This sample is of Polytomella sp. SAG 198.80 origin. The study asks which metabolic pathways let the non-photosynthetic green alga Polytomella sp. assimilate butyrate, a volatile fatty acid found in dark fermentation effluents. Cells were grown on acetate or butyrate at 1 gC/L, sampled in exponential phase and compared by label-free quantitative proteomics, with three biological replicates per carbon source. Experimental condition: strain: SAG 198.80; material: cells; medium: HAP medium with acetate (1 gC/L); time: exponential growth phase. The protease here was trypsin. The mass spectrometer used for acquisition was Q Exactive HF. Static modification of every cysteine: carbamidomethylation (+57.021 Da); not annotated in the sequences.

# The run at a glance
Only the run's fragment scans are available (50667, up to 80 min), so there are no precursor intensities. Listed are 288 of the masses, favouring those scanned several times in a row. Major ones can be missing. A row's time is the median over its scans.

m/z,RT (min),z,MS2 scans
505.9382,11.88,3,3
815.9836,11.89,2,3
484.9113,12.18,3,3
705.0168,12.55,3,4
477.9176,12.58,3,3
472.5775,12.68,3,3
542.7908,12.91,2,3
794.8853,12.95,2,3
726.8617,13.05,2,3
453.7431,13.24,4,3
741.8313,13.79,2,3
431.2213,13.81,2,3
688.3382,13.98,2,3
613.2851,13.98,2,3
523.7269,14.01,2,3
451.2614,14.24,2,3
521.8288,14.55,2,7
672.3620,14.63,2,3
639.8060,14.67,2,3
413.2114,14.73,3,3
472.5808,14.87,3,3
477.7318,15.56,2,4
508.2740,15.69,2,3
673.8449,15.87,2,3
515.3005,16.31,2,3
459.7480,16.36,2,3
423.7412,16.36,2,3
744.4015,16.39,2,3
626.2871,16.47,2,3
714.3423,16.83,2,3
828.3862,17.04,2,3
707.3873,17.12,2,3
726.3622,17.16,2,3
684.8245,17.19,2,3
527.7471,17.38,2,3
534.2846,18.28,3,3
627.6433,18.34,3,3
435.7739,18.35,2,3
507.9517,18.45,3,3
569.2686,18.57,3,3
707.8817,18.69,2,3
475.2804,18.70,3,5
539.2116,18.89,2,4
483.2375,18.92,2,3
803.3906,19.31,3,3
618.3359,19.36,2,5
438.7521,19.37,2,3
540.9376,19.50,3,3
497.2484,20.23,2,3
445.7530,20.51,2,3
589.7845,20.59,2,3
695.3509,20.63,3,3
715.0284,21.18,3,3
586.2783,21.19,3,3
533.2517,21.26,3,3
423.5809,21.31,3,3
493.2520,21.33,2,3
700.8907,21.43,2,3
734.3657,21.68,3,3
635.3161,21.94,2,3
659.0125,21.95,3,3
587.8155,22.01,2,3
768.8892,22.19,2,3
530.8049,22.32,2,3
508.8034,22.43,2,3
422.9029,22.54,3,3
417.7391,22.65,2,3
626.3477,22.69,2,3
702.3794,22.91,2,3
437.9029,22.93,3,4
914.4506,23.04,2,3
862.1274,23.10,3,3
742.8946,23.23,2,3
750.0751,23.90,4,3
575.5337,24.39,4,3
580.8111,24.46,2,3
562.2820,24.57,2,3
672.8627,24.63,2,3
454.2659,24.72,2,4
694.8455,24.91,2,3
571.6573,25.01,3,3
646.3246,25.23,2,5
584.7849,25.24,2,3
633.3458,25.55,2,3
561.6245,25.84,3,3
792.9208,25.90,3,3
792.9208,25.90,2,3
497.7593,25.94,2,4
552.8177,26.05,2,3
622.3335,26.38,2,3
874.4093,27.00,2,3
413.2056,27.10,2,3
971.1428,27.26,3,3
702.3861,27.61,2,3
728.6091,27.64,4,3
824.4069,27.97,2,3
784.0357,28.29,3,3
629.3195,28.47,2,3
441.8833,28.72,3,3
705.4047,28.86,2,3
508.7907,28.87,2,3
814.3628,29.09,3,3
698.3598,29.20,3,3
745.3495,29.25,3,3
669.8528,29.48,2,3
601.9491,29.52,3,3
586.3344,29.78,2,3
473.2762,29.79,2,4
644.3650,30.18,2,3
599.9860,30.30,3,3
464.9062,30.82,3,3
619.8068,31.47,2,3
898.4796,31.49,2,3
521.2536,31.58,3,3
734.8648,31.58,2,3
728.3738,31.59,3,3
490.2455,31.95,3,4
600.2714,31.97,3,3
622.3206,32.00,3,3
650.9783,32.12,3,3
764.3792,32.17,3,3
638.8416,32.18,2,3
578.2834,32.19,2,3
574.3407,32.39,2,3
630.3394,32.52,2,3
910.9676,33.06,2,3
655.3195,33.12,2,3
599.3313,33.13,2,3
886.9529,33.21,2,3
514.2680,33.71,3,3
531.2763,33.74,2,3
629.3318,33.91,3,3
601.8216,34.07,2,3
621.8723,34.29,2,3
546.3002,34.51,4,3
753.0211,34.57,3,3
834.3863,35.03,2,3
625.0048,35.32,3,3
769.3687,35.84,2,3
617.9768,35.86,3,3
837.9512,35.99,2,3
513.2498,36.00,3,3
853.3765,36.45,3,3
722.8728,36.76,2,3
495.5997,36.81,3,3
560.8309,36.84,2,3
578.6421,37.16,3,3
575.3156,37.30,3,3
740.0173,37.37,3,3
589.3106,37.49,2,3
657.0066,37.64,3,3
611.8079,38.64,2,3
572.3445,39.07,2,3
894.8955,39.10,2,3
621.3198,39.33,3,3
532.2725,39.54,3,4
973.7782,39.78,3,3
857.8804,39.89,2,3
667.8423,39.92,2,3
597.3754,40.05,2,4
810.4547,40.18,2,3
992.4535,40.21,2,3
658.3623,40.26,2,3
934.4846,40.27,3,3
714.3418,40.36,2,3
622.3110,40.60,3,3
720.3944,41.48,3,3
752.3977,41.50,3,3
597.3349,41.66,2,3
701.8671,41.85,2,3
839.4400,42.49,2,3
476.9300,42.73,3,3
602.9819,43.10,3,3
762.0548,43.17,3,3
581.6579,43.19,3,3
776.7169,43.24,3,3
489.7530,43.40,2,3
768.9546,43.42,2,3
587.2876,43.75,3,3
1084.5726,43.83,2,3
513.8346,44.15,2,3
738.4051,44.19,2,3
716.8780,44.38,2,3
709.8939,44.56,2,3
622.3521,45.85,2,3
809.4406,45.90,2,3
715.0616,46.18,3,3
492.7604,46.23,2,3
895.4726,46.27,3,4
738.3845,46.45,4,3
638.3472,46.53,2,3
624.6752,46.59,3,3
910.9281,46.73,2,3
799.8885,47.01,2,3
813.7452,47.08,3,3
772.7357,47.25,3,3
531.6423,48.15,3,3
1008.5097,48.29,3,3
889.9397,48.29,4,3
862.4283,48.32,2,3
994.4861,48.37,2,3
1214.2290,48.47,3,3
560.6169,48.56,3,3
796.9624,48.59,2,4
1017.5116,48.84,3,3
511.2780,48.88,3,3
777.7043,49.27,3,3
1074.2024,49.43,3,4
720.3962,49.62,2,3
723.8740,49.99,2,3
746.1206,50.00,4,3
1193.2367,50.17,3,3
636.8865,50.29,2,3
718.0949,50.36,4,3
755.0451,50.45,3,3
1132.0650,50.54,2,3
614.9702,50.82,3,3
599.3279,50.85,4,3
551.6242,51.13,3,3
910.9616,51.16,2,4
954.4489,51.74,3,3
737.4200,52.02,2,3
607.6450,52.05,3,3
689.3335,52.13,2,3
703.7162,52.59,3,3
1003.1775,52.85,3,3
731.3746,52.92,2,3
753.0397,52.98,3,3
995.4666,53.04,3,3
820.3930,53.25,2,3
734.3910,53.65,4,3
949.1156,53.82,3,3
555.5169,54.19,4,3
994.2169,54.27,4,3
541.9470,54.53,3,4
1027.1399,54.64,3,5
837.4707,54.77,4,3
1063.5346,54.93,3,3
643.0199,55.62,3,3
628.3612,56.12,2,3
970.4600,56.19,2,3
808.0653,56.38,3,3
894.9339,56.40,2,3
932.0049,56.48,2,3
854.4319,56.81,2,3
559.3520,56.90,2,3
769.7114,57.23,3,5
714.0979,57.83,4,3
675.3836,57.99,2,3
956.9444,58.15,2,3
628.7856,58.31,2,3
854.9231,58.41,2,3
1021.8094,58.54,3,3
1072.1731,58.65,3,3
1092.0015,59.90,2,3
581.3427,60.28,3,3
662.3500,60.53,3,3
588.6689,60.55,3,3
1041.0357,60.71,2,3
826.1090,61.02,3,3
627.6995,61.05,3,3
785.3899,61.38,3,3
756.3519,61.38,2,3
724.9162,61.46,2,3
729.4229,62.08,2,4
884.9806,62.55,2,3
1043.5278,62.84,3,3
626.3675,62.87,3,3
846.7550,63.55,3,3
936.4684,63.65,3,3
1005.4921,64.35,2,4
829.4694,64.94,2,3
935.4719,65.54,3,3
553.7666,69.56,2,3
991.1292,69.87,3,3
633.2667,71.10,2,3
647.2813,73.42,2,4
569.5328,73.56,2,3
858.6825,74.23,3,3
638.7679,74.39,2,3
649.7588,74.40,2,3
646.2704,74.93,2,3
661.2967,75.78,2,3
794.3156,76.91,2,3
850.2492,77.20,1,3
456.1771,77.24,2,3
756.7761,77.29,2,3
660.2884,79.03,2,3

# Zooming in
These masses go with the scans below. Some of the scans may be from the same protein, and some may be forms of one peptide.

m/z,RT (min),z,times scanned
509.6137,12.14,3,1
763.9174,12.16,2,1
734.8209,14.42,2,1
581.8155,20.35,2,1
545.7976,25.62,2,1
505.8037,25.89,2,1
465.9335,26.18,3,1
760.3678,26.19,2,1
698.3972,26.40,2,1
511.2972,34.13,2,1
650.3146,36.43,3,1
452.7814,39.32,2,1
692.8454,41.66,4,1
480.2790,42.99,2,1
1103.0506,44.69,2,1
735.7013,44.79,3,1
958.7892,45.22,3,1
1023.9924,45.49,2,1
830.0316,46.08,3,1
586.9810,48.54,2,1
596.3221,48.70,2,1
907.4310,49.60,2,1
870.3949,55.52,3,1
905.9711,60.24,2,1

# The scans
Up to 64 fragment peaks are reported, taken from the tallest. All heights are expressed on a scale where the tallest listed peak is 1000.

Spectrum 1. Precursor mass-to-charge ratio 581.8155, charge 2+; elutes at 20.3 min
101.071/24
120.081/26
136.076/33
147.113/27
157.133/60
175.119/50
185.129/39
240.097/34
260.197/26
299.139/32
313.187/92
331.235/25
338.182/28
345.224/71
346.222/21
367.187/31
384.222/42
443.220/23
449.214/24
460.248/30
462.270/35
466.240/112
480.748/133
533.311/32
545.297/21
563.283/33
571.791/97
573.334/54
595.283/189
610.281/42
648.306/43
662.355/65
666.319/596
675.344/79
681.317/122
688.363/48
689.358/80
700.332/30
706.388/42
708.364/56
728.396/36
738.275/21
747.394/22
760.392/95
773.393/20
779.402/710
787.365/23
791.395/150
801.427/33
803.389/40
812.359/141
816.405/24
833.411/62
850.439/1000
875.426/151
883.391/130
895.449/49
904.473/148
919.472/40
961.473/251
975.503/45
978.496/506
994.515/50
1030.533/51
Peptide candidates:
1. ALQALAEQYR (0.99)
Peak annotations: 175.119 y1 | 338.182 y2 | 466.240 y3 | 595.283 y4 | 666.319 y5 | 779.402 y6 | 850.439 y7 | 978.496 y8 | 185.129 b2 | 313.187 b3 | 384.222 b4 | 449.214 y3-NH3 | 648.306 y5-H2O | 833.411 y7-NH3 | 961.473 y8-NH3 | 480.748 y8-H2O++ | 157.133 a2 | 101.071 imm. Q | 136.076 imm. Y

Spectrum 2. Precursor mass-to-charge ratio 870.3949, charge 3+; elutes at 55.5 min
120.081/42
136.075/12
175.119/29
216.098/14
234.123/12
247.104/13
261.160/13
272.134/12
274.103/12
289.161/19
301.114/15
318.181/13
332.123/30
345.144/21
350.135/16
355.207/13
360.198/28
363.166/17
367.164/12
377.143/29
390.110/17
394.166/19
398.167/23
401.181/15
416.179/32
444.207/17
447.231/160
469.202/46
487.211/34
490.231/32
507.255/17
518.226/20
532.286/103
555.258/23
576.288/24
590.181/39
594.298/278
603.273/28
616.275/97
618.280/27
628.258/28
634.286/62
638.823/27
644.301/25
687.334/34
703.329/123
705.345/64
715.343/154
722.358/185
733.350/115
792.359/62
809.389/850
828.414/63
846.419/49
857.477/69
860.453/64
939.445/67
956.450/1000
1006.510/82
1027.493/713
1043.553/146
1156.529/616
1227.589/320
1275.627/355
Peptide candidates:
1. AATGDAFVLFGGDCAEAFSQFSANR (0.99)
Peak annotations: 175.119 y1 | 289.161 y2 | 360.198 y3 | 447.231 y4 | 594.298 y5 | 722.358 y6 | 809.389 y7 | 956.450 y8 | 1027.493 y9 | 1156.529 y10 | 416.179 b5 | 487.211 b6 | 634.286 b7 | 733.350 b8 | 272.134 y2-NH3 | 576.288 y5-H2O | 792.359 y7-NH3 | 398.167 b5-H2O | 469.202 b6-H2O | 616.275 b7-H2O | 715.343 b8-H2O | 828.414 b9-H2O | 216.098 int SQ | 261.160 int LF | 274.103 int TGD | 318.181 int AFV | 363.166 int FSQ | 377.143 int FGGD | 390.110 int GGDC | 120.081 imm. F

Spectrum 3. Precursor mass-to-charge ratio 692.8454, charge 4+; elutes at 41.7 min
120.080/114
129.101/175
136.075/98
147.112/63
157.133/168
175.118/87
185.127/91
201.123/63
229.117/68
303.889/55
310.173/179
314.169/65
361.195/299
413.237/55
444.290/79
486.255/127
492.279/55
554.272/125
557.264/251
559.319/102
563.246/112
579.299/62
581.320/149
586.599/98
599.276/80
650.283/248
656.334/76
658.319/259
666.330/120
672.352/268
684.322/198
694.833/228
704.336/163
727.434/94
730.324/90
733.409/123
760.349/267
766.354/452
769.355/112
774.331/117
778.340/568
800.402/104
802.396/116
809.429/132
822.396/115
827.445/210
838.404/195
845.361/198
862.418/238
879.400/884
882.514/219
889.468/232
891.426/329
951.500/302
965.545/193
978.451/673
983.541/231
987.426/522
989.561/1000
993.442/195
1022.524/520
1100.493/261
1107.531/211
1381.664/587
Peptide candidates:
1. AIEVLKEIDPESESKLEQMSAMYK (0.99)
Peak annotations: 147.112 y1 | 310.173 y2 | 599.276 y5 | 730.324 y6 | 987.426 y8 | 1100.493 y9 | 658.319 y11++ | 766.354 y13++ | 879.400 y15++ | 586.599 y15+++ | 993.442 y17++ | 185.127 b2 | 314.169 b3 | 413.237 b4 | 129.101 y1-H2O | 157.133 a2 | 486.255 int KEID | 136.075 imm. Y

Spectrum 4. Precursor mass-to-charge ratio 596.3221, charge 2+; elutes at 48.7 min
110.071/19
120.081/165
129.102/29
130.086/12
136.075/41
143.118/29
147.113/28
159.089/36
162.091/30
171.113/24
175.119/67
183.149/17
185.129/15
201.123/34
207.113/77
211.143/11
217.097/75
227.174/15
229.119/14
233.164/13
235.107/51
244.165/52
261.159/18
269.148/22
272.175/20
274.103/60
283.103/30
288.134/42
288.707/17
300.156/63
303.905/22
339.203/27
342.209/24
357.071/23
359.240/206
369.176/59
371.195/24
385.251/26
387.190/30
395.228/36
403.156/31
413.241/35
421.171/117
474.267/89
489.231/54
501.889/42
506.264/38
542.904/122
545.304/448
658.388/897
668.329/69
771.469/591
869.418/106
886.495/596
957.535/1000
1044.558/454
Peptide candidates:
1. FSADILADLAR (0.99)
Peak annotations: 175.119 y1 | 359.240 y3 | 474.267 y4 | 545.304 y5 | 658.388 y6 | 771.469 y7 | 886.495 y8 | 957.535 y9 | 1044.558 y10 | 235.107 b2 | 421.171 b4 | 217.097 b2-H2O | 288.134 b3-H2O | 403.156 b4-H2O | 207.113 a2 | 185.129 int LA | 201.123 int DI-CO | 227.174 int IL | 229.119 int DI | 274.103 int SAD | 300.156 int ADI | 413.241 int ADIL | 120.081 imm. F

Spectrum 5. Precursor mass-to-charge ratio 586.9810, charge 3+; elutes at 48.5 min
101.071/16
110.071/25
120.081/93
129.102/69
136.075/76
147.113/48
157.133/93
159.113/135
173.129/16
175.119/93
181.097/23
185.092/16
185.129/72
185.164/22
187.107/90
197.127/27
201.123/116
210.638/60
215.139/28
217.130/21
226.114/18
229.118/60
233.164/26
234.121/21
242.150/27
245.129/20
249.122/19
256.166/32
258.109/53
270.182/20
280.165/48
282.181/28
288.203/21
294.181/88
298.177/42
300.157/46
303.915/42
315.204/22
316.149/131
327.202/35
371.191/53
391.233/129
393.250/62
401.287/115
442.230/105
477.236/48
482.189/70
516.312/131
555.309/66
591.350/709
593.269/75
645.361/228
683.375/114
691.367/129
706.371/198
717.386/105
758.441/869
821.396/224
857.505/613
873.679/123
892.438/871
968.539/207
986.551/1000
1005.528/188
Peptide candidates:
1. ALAADLQAIADDPTVFK (0.99)
Peak annotations: 147.113 y1 | 294.181 y2 | 393.250 y3 | 197.127 y3++ | 591.350 y5 | 706.371 y6 | 821.396 y7 | 892.438 y8 | 1005.528 y9 | 185.129 b2 | 256.166 b3 | 327.202 b4 | 442.230 b5 | 555.309 b6 | 683.375 b7 | 129.102 y1-H2O | 157.133 a2 | 258.109 int AAD | 280.165 int PTV-H2O | 298.177 int PTV | 300.157 int ADL | 371.191 int LAAD | 101.071 imm. Q | 120.081 imm. F

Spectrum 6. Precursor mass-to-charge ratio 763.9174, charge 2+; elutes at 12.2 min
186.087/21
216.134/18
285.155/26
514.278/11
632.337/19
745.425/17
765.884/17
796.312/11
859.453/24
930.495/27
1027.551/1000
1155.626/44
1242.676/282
Peptide candidates:
1. NAVSKPANLGEAVTR (0.99)
Peak annotations: 632.337 y6 | 745.425 y7 | 859.453 y8 | 930.495 y9 | 1027.551 y10 | 514.278 y10++ | 1242.676 y12 | 186.087 b2 | 285.155 b3 | 216.134 int SK

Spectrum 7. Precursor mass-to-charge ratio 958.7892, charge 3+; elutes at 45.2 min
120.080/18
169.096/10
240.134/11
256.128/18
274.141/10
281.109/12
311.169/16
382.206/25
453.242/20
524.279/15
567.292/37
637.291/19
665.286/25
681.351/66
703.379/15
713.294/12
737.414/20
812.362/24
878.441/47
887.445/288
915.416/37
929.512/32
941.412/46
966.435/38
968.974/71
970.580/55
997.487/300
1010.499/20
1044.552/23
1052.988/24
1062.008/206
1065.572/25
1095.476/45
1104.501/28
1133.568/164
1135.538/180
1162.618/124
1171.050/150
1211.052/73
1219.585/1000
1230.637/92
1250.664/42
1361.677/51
Peptide candidates:
1. TATYPAFEGYPLSDIDTVTEGEVSRR (0.90)
Peak annotations: 703.379 y6 | 1133.568 y10 | 567.292 y10++ | 1361.677 y12 | 681.351 y12++ | 887.445 y16++ | 968.974 y17++ | 997.487 y18++ | 1062.008 y19++ | 1135.538 y20++ | 1171.050 y21++ | 1219.585 y22++ | 274.141 b3 | 878.441 y16-H2O++ | 1052.988 y19-H2O++ | 256.128 b3-H2O | 169.096 int PA | 665.286 int PAFEGY | 120.080 imm. F

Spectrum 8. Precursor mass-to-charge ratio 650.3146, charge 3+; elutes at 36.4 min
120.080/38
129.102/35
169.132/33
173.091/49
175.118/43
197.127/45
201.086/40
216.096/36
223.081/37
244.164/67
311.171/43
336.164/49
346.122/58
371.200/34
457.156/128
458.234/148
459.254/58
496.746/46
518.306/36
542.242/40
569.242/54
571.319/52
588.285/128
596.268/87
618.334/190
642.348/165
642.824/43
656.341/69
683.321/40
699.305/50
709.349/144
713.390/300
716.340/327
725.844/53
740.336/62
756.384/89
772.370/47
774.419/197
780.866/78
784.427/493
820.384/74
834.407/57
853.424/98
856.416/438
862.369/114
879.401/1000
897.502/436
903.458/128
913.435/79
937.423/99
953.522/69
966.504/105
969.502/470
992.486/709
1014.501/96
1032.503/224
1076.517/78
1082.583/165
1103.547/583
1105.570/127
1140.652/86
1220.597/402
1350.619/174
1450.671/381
Peptide candidates:
1. EAAVQTEDLLYQEFHR (0.99)
Peak annotations: 175.118 y1 | 588.285 y4 | 716.340 y5 | 879.401 y6 | 992.486 y7 | 496.746 y7++ | 1105.570 y8 | 1220.597 y9 | 1450.671 y11 | 725.844 y11++ | 201.086 b2 | 699.305 y5-NH3 | 862.369 y6-NH3 | 780.866 y12-H2O++ | 173.091 a2 | 346.122 int TED | 120.080 imm. F

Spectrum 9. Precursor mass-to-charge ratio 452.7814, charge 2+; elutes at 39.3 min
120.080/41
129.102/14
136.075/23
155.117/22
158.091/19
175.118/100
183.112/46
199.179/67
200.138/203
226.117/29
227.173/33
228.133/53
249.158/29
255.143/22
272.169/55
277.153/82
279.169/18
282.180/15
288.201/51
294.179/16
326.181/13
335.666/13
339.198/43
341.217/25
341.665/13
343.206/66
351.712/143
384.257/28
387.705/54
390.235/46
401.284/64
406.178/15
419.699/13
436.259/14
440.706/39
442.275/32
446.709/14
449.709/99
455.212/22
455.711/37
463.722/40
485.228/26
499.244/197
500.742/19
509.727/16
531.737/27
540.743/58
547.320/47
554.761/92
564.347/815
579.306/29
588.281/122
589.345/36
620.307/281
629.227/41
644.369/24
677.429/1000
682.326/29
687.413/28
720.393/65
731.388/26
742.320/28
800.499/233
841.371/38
Peptide candidates:
1. NLIYLLR (0.99)
Peak annotations: 175.118 y1 | 288.201 y2 | 401.284 y3 | 564.347 y4 | 677.429 y5 | 228.133 b2 | 341.217 b3 | 158.091 y1-NH3 | 384.257 y3-NH3 | 547.320 y4-NH3 | 200.138 a2 | 199.179 int LI-CO | 227.173 int LI | 249.158 int IY-CO | 277.153 int IY | 390.235 int LIY | 136.075 imm. Y

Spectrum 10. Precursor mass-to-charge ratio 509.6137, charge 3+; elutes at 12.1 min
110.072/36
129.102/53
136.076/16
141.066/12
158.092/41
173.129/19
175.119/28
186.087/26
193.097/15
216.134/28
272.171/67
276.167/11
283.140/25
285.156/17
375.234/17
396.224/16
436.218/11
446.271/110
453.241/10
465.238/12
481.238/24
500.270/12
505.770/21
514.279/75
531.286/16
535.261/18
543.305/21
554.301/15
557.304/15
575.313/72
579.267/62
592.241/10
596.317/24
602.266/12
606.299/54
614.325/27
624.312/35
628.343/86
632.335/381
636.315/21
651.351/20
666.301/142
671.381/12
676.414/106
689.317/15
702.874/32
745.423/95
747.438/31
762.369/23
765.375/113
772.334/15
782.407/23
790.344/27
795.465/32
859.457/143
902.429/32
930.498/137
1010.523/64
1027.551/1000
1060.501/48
Same neutral mass as scan 6, at another charge and at about the same time. Recurring here: scan 6's b2, b3, y6, y7, y8, y9, y10 and y10++.
Peptide candidates:
1. NAVSKPANLGEAVTR (0.99)
Peak annotations: 175.119 y1 | 276.167 y2 | 375.234 y3 | 446.271 y4 | 575.313 y5 | 632.335 y6 | 745.423 y7 | 859.457 y8 | 930.498 y9 | 1027.551 y10 | 514.279 y10++ | 671.381 y13++ | 186.087 b2 | 285.156 b3 | 782.407 b8 | 557.304 y5-H2O | 614.325 y6-H2O | 1010.523 y10-NH3 | 505.770 y10-NH3++ | 651.351 b7-NH3 | 158.092 a2 | 216.134 int SK | 283.140 int PAN | 396.224 int PANL
Likely also present: HTNISAHVSPCFR, charge 3, m/z 509.25; its peaks: 579.267 y4 | 624.312 b6 | 666.301 y5 | 765.375 y6 | 902.429 y7 | 1060.501 y9

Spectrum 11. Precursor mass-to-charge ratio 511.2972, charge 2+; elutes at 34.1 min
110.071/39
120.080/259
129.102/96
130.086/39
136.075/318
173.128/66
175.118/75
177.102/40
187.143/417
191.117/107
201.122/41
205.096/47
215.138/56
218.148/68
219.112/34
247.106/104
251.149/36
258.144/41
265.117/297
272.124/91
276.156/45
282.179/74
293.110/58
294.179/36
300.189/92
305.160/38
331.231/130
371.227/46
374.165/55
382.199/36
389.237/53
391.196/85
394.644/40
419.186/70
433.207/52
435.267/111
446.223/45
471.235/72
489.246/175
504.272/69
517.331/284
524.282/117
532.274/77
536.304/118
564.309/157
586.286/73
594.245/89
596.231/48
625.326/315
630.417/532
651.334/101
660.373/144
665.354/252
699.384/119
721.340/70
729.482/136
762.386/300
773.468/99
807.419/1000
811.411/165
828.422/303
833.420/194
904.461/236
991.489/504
Peptide candidates:
1. EYVLSVLAK (0.99)
Peak annotations: 218.148 y2 | 331.231 y3 | 517.331 y5 | 630.417 y6 | 729.482 y7 | 293.110 b2 | 129.102 y1-H2O | 130.086 y1-NH3 | 201.122 y2-NH3 | 374.165 b3-H2O | 265.117 a2 | 282.179 int VLS-H2O | 300.189 int VLS | 371.227 int SVLA | 136.075 imm. Y

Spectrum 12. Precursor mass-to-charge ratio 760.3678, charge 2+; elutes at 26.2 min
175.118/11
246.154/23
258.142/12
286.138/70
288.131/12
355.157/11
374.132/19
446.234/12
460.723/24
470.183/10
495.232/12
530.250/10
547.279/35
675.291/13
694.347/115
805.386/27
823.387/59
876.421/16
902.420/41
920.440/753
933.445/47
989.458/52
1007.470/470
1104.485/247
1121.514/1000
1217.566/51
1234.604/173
Peptide candidates:
1. GDIINSPEFTAEAR (0.99)
Peak annotations: 175.118 y1 | 246.154 y2 | 446.234 y4 | 547.279 y5 | 694.347 y6 | 823.387 y7 | 920.440 y8 | 460.723 y8++ | 1007.470 y9 | 1121.514 y10 | 1234.604 y11 | 286.138 b3 | 530.250 y5-NH3 | 989.458 y9-H2O | 495.232 y9-H2O++ | 1104.485 y10-NH3 | 1217.566 y11-NH3 | 258.142 a3 | 675.291 int PEFTAE

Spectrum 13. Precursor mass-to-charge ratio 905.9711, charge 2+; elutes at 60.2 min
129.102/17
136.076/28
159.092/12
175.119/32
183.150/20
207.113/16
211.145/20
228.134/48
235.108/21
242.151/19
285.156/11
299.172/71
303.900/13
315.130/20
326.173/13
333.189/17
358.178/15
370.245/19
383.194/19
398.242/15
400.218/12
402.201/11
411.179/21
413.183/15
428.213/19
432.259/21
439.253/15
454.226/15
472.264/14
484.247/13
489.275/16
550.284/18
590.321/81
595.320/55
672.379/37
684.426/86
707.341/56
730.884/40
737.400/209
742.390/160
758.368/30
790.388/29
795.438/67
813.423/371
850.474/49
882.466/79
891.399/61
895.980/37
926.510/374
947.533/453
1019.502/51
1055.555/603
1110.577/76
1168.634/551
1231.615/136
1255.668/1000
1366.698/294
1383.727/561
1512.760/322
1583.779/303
Peptide candidates:
1. LNAEQSLEIAFYVASR (0.99)
Peak annotations: 175.119 y1 | 333.189 y3 | 432.259 y4 | 595.320 y5 | 742.390 y6 | 813.423 y7 | 926.510 y8 | 1055.555 y9 | 1168.634 y10 | 1255.668 y11 | 1383.727 y12 | 1512.760 y13 | 228.134 b2 | 299.172 b3 | 428.213 b4 | 1366.698 y12-NH3 | 400.218 a4 | 315.130 int NAE | 136.076 imm. Y

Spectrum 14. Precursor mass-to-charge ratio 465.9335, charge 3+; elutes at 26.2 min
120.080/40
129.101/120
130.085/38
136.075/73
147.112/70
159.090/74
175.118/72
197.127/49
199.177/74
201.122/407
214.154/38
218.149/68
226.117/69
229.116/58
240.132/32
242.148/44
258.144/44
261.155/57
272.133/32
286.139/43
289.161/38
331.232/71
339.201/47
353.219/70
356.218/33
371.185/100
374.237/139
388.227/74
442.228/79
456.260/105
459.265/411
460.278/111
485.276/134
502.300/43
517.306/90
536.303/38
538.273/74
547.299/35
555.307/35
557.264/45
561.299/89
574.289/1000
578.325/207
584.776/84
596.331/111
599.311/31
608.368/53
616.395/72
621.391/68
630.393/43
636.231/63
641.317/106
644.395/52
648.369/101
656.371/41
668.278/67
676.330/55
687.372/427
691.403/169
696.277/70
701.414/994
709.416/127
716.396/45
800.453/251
Peptide candidates:
1. EKLPQLIDAVNR (0.99)
Peak annotations: 175.118 y1 | 289.161 y2 | 388.227 y3 | 459.265 y4 | 574.289 y5 | 687.372 y6 | 800.453 y7 | 258.144 b2 | 596.331 b5 | 709.416 b6 | 272.133 y2-NH3 | 557.264 y5-NH3 | 240.132 b2-H2O | 353.219 b3-H2O | 578.325 b5-H2O | 691.403 b6-H2O | 201.122 int ID-CO | 214.154 int QL-CO | 226.117 int PQ | 229.116 int ID | 242.148 int QL | 286.139 int DAV | 339.201 int LPQ

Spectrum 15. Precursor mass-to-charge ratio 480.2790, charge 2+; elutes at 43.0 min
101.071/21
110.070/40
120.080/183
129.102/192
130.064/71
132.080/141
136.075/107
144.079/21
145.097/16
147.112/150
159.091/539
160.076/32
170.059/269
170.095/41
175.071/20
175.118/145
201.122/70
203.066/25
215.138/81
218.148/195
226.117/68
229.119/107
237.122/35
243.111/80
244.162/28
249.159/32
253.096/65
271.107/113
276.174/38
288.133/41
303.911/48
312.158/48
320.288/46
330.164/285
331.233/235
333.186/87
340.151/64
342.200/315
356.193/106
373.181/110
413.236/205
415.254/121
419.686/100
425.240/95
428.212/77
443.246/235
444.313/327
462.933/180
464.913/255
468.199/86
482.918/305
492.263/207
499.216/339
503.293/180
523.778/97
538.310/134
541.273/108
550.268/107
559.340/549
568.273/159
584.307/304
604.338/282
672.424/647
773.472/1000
Peptide candidates:
1. WTIDLLAK (0.99)
Peak annotations: 147.112 y1 | 218.148 y2 | 331.233 y3 | 444.313 y4 | 559.340 y5 | 672.424 y6 | 773.472 y7 | 288.133 b2 | 129.102 y1-H2O | 201.122 y2-NH3 | 330.164 int TID | 342.200 int IDL | 413.236 int DLLA | 443.246 int TIDL | 159.091 imm. W

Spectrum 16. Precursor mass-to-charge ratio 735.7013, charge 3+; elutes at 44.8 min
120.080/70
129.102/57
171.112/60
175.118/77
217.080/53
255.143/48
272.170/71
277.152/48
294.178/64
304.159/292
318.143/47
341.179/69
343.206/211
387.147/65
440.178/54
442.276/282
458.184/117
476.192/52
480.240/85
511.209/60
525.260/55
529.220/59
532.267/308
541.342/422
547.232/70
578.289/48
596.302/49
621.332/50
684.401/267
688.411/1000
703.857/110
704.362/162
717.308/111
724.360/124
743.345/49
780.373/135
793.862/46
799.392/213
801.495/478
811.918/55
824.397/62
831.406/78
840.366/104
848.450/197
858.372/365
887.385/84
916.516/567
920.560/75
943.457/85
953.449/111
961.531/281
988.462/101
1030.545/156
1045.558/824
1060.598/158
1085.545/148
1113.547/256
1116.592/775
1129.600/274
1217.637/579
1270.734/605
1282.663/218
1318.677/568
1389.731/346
Peptide candidates:
1. DTSTAAPTAATTAEDIFVVAPR (0.99)
Peak annotations: 175.118 y1 | 272.170 y2 | 343.206 y3 | 442.276 y4 | 541.342 y5 | 688.411 y6 | 801.495 y7 | 916.516 y8 | 1045.558 y9 | 1116.592 y10 | 1217.637 y11 | 1318.677 y12 | 1389.731 y13 | 217.080 b2 | 476.192 b5 | 547.232 b6 | 988.462 b11 | 255.143 y2-NH3 | 387.147 b4-H2O | 458.184 b5-H2O | 529.220 b6-H2O | 171.112 int VA | 341.179 int TAAP | 120.080 imm. F

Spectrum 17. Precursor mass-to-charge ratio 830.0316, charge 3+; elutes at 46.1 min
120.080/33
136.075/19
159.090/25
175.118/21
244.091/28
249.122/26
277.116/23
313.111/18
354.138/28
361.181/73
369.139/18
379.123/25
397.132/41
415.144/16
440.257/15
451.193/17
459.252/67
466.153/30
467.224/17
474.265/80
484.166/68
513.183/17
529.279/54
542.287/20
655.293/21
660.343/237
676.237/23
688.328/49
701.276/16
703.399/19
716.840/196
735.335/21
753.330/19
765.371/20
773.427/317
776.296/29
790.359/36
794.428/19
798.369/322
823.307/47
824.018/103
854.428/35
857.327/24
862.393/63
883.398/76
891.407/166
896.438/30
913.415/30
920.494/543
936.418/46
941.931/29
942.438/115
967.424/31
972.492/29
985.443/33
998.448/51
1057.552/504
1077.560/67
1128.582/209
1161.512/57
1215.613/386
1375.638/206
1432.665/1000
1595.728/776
Peptide candidates:
1. QDSTSSTWYGCSAHFLWIGER (0.99)
Peak annotations: 175.118 y1 | 361.181 y3 | 474.265 y4 | 660.343 y5 | 773.427 y6 | 920.494 y7 | 1057.552 y8 | 529.279 y8++ | 1128.582 y9 | 1215.613 y10 | 1375.638 y11 | 688.328 y11++ | 1432.665 y12 | 716.840 y12++ | 1595.728 y13 | 798.369 y13++ | 891.407 y14++ | 941.931 y15++ | 985.443 y16++ | 244.091 b2 | 313.111 b3-H2O | 415.144 b4-NH3 | 776.296 b14-NH3++ | 451.193 int TWY | 120.080 imm. F | 136.075 imm. Y | 159.090 imm. W

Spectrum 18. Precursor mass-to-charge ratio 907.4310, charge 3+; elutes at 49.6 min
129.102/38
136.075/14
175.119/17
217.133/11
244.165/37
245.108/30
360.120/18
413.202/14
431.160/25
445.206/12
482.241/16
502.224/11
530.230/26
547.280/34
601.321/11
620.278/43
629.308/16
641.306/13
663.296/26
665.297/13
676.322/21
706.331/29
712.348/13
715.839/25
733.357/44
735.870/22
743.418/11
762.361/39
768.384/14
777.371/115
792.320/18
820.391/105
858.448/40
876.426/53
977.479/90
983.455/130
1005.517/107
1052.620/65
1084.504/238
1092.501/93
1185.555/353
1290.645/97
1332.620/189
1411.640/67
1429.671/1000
Peptide candidates:
1. TATYPAFEGYPLSDIDTVTEGEVSR with an M+2 precursor (0.90)
Peak annotations: 175.119 y1 | 547.280 y5 | 676.322 y6 | 777.371 y7 | 876.426 y8 | 977.479 y9 | 1092.501 y10 | 858.448 y8-H2O | 1084.504 y20-NH3++ | 413.202 int PLSD | 445.206 int PAFE | 502.224 int PAFEG | 641.306 int PLSDID | 136.075 imm. Y

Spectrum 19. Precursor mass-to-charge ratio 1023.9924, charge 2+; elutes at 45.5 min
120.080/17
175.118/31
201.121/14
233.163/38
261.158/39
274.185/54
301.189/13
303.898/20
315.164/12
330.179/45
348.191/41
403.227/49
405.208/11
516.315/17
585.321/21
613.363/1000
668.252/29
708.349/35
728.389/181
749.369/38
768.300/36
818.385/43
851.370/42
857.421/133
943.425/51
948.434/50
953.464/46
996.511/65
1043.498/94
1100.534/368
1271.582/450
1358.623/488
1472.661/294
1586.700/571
Peptide candidates:
1. FLSLNNSGNGWEDPIEVR (0.99)
Peak annotations: 175.118 y1 | 274.185 y2 | 403.227 y3 | 516.315 y4 | 613.363 y5 | 728.389 y6 | 857.421 y7 | 1043.498 y8 | 1100.534 y9 | 1271.582 y11 | 1358.623 y12 | 1472.661 y13 | 1586.700 y14 | 261.158 b2 | 348.191 b3 | 330.179 b3-H2O | 233.163 a2 | 201.121 int LS | 315.164 int SLN | 120.080 imm. F

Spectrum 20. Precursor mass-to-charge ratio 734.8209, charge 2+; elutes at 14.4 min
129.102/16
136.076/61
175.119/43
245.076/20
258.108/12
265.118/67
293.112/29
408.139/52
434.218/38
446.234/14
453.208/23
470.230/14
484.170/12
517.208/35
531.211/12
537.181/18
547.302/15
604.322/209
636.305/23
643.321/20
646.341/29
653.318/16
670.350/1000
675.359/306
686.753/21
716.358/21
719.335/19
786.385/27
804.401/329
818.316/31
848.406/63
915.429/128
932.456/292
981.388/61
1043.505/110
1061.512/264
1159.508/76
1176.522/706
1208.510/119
Peptide candidates:
1. YEDEQEAGIQMR (0.99)
Peak annotations: 175.119 y1 | 434.218 y3 | 547.302 y4 | 604.322 y5 | 675.359 y6 | 804.401 y7 | 932.456 y8 | 1061.512 y9 | 1176.522 y10 | 293.112 b2 | 408.139 b3 | 537.181 b4 | 786.385 y7-H2O | 915.429 y8-NH3 | 1159.508 y10-NH3 | 265.118 a2 | 245.076 int ED | 258.108 int EQ | 136.076 imm. Y

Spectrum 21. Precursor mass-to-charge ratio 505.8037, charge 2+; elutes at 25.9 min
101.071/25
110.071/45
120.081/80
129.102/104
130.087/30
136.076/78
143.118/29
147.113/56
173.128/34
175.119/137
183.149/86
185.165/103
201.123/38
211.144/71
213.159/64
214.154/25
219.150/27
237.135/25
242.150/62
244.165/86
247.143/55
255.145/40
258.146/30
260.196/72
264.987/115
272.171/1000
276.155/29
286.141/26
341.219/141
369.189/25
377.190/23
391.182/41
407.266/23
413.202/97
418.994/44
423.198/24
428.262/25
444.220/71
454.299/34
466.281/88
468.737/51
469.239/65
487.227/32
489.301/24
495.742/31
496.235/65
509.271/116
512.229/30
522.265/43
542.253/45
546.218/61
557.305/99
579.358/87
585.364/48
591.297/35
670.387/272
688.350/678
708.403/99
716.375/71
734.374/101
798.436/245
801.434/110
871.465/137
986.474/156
Peptide candidates:
1. VLQLIGDPR (0.99)
Peak annotations: 175.119 y1 | 272.171 y2 | 444.220 y4 | 557.305 y5 | 670.387 y6 | 798.436 y7 | 213.159 b2 | 341.219 b3 | 454.299 b4 | 255.145 y2-NH3 | 369.189 y3-H2O | 185.165 a2 | 286.141 int IGD | 101.071 imm. Q

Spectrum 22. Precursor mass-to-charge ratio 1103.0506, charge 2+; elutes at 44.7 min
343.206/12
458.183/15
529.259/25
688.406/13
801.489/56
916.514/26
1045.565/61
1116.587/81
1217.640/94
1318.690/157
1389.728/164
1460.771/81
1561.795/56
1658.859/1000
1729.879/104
Same neutral mass as scan 16, in a different charge state and at about the same time. Recurring here: scan 16's y6, y7, y8, y9, y10, y11, y12 and y13.
Peptide candidates:
1. DTSTAAPTAATTAEDIFVVAPR (0.99)
Peak annotations: 343.206 y3 | 688.406 y6 | 801.489 y7 | 916.514 y8 | 1045.565 y9 | 1116.587 y10 | 1217.640 y11 | 1318.690 y12 | 1389.728 y13 | 1460.771 y14 | 1561.795 y15 | 1658.859 y16 | 1729.879 y17 | 458.183 b5-H2O

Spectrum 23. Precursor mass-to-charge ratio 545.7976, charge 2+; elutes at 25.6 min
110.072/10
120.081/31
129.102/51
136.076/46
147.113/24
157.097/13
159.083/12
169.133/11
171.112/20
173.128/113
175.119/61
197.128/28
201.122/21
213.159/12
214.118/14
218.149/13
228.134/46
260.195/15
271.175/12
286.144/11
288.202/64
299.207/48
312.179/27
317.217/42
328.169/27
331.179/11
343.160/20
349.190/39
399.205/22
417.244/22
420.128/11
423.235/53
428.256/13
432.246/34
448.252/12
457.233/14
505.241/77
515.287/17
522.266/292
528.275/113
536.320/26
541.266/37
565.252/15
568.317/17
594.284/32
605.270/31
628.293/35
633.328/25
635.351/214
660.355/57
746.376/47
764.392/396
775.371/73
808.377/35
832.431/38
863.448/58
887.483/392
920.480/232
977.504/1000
Peptide candidates:
1. IGGVELPSYR (0.99)
Peak annotations: 175.119 y1 | 522.266 y4 | 635.351 y5 | 764.392 y6 | 920.480 y8 | 977.504 y9 | 171.112 b2 | 228.134 b3 | 505.241 y4-NH3 | 746.376 y6-H2O | 129.102 int GV-CO | 157.097 int GV | 214.118 int GGV | 343.160 int GGVE | 136.076 imm. Y

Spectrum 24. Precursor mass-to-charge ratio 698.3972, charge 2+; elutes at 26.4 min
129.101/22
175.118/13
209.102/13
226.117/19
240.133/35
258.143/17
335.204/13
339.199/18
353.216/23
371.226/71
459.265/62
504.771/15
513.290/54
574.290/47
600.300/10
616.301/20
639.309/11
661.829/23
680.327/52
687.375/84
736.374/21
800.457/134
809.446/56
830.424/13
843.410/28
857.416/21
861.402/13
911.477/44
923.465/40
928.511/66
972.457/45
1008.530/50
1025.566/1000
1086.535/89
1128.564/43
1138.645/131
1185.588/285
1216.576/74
The same neutral mass as scan 14, at another charge and at about the same time. The peaks in common include scan 14's b2, y1, y4, y5, y6 and y7.
Peptide candidates:
1. EKLPQLIDAVNR (0.99)
Peak annotations: 175.118 y1 | 459.265 y4 | 574.290 y5 | 687.375 y6 | 800.457 y7 | 928.511 y8 | 1025.566 y9 | 513.290 y9++ | 1138.645 y10 | 258.143 b2 | 371.226 b3 | 504.771 y9-NH3++ | 240.133 b2-H2O | 353.216 b3-H2O | 226.117 int PQ | 339.199 int LPQ

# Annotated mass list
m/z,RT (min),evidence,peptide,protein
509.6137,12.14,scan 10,NAVSKPANLGEAVTR,PRA1 family protein (A0A7S0VCP1)
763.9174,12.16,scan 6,NAVSKPANLGEAVTR,PRA1 family protein (A0A7S0VCP1)
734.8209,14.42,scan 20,YEDEQEAGIQMR,Uncharacterized protein (A0A7S0VA47)
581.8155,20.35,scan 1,ALQALAEQYR,Uncharacterized protein (A0A7S0VA47)
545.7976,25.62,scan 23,IGGVELPSYR,Phospho-2-dehydro-3-deoxyheptonate aldolase (A0A7S0YNX8)
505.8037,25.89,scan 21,VLQLIGDPR,Uncharacterized protein (A0A7S0VA47)
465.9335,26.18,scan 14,EKLPQLIDAVNR,Phospho-2-dehydro-3-deoxyheptonate aldolase (A0A7S0YNX8)
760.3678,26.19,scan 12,GDIINSPEFTAEAR,Phospho-2-dehydro-3-deoxyheptonate aldolase (A0A7S0YNX8)
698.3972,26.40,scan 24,EKLPQLIDAVNR,Phospho-2-dehydro-3-deoxyheptonate aldolase (A0A7S0YNX8)
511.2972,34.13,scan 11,EYVLSVLAK,PRA1 family protein (A0A7S0VCP1)
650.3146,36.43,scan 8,EAAVQTEDLLYQEFHR,Uncharacterized protein (A0A7S0VA47)
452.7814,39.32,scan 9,NLIYLLR,Uncharacterized protein (A0A7S0VA47)
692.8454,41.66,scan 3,AIEVLKEIDPESESKLEQMSAMYK,Uncharacterized protein (A0A7S0VA47)
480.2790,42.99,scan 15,WTIDLLAK,Uncharacterized protein (A0A7S0VA47)
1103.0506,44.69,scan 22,DTSTAAPTAATTAEDIFVVAPR,Uncharacterized protein (A0A7S0VA47)
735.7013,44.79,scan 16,DTSTAAPTAATTAEDIFVVAPR,Uncharacterized protein (A0A7S0VA47)
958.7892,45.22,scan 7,TATYPAFEGYPLSDIDTVTEGEVSRR,Uncharacterized protein (A0A7S0VA47)
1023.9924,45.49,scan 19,FLSLNNSGNGWEDPIEVR,Uncharacterized protein (A0A7S0VA47)
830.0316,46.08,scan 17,QDSTSSTWYGCSAHFLWIGER,Phospho-2-dehydro-3-deoxyheptonate aldolase (A0A7S0YNX8)
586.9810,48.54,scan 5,ALAADLQAIADDPTVFK,Uncharacterized protein (A0A7S0VA47)
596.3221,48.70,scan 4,FSADILADLAR,Uncharacterized protein (A0A7S0VA47)
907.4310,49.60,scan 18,TATYPAFEGYPLSDIDTVTEGEVSR with an M+2 precursor,Uncharacterized protein (A0A7S0VA47)
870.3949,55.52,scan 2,AATGDAFVLFGGDCAEAFSQFSANR,Phospho-2-dehydro-3-deoxyheptonate aldolase (A0A7S0YNX8)
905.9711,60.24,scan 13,LNAEQSLEIAFYVASR,Phospho-2-dehydro-3-deoxyheptonate aldolase (A0A7S0YNX8)

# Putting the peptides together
- Scans 1, 3, 4, 5, 7, 8, 9, 15, 16, 18, 19, 20, 21 and 22: 13 peptides of Uncharacterized protein (PPAR00522_LOCUS15349, A0A7S0VA47, Polytomella parva). These scans cover residues 61-69, 124-130, 137-144, 191-208, 219-240, 266-276, 381-397, 558-567, 598-621, 627-638, 711-736 and 739-754 of its 847 residues.
- Scans 2, 12, 13, 14, 17, 23 and 24: 6 peptides of Phospho-2-dehydro-3-deoxyheptonate aldolase (PPAR00522_LOCUS17952, A0A7S0YNX8, Polytomella parva). These scans cover residues 111-135, 179-202, 303-323, 384-395 and 482-497 of its 507 residues.
- Scans 6, 10 and 11: 2 peptides of PRA1 family protein (PPAR00522_LOCUS14241, A0A7S0VCP1, Polytomella parva). These scans cover residues 31-39 and 50-64 of its 203 residues.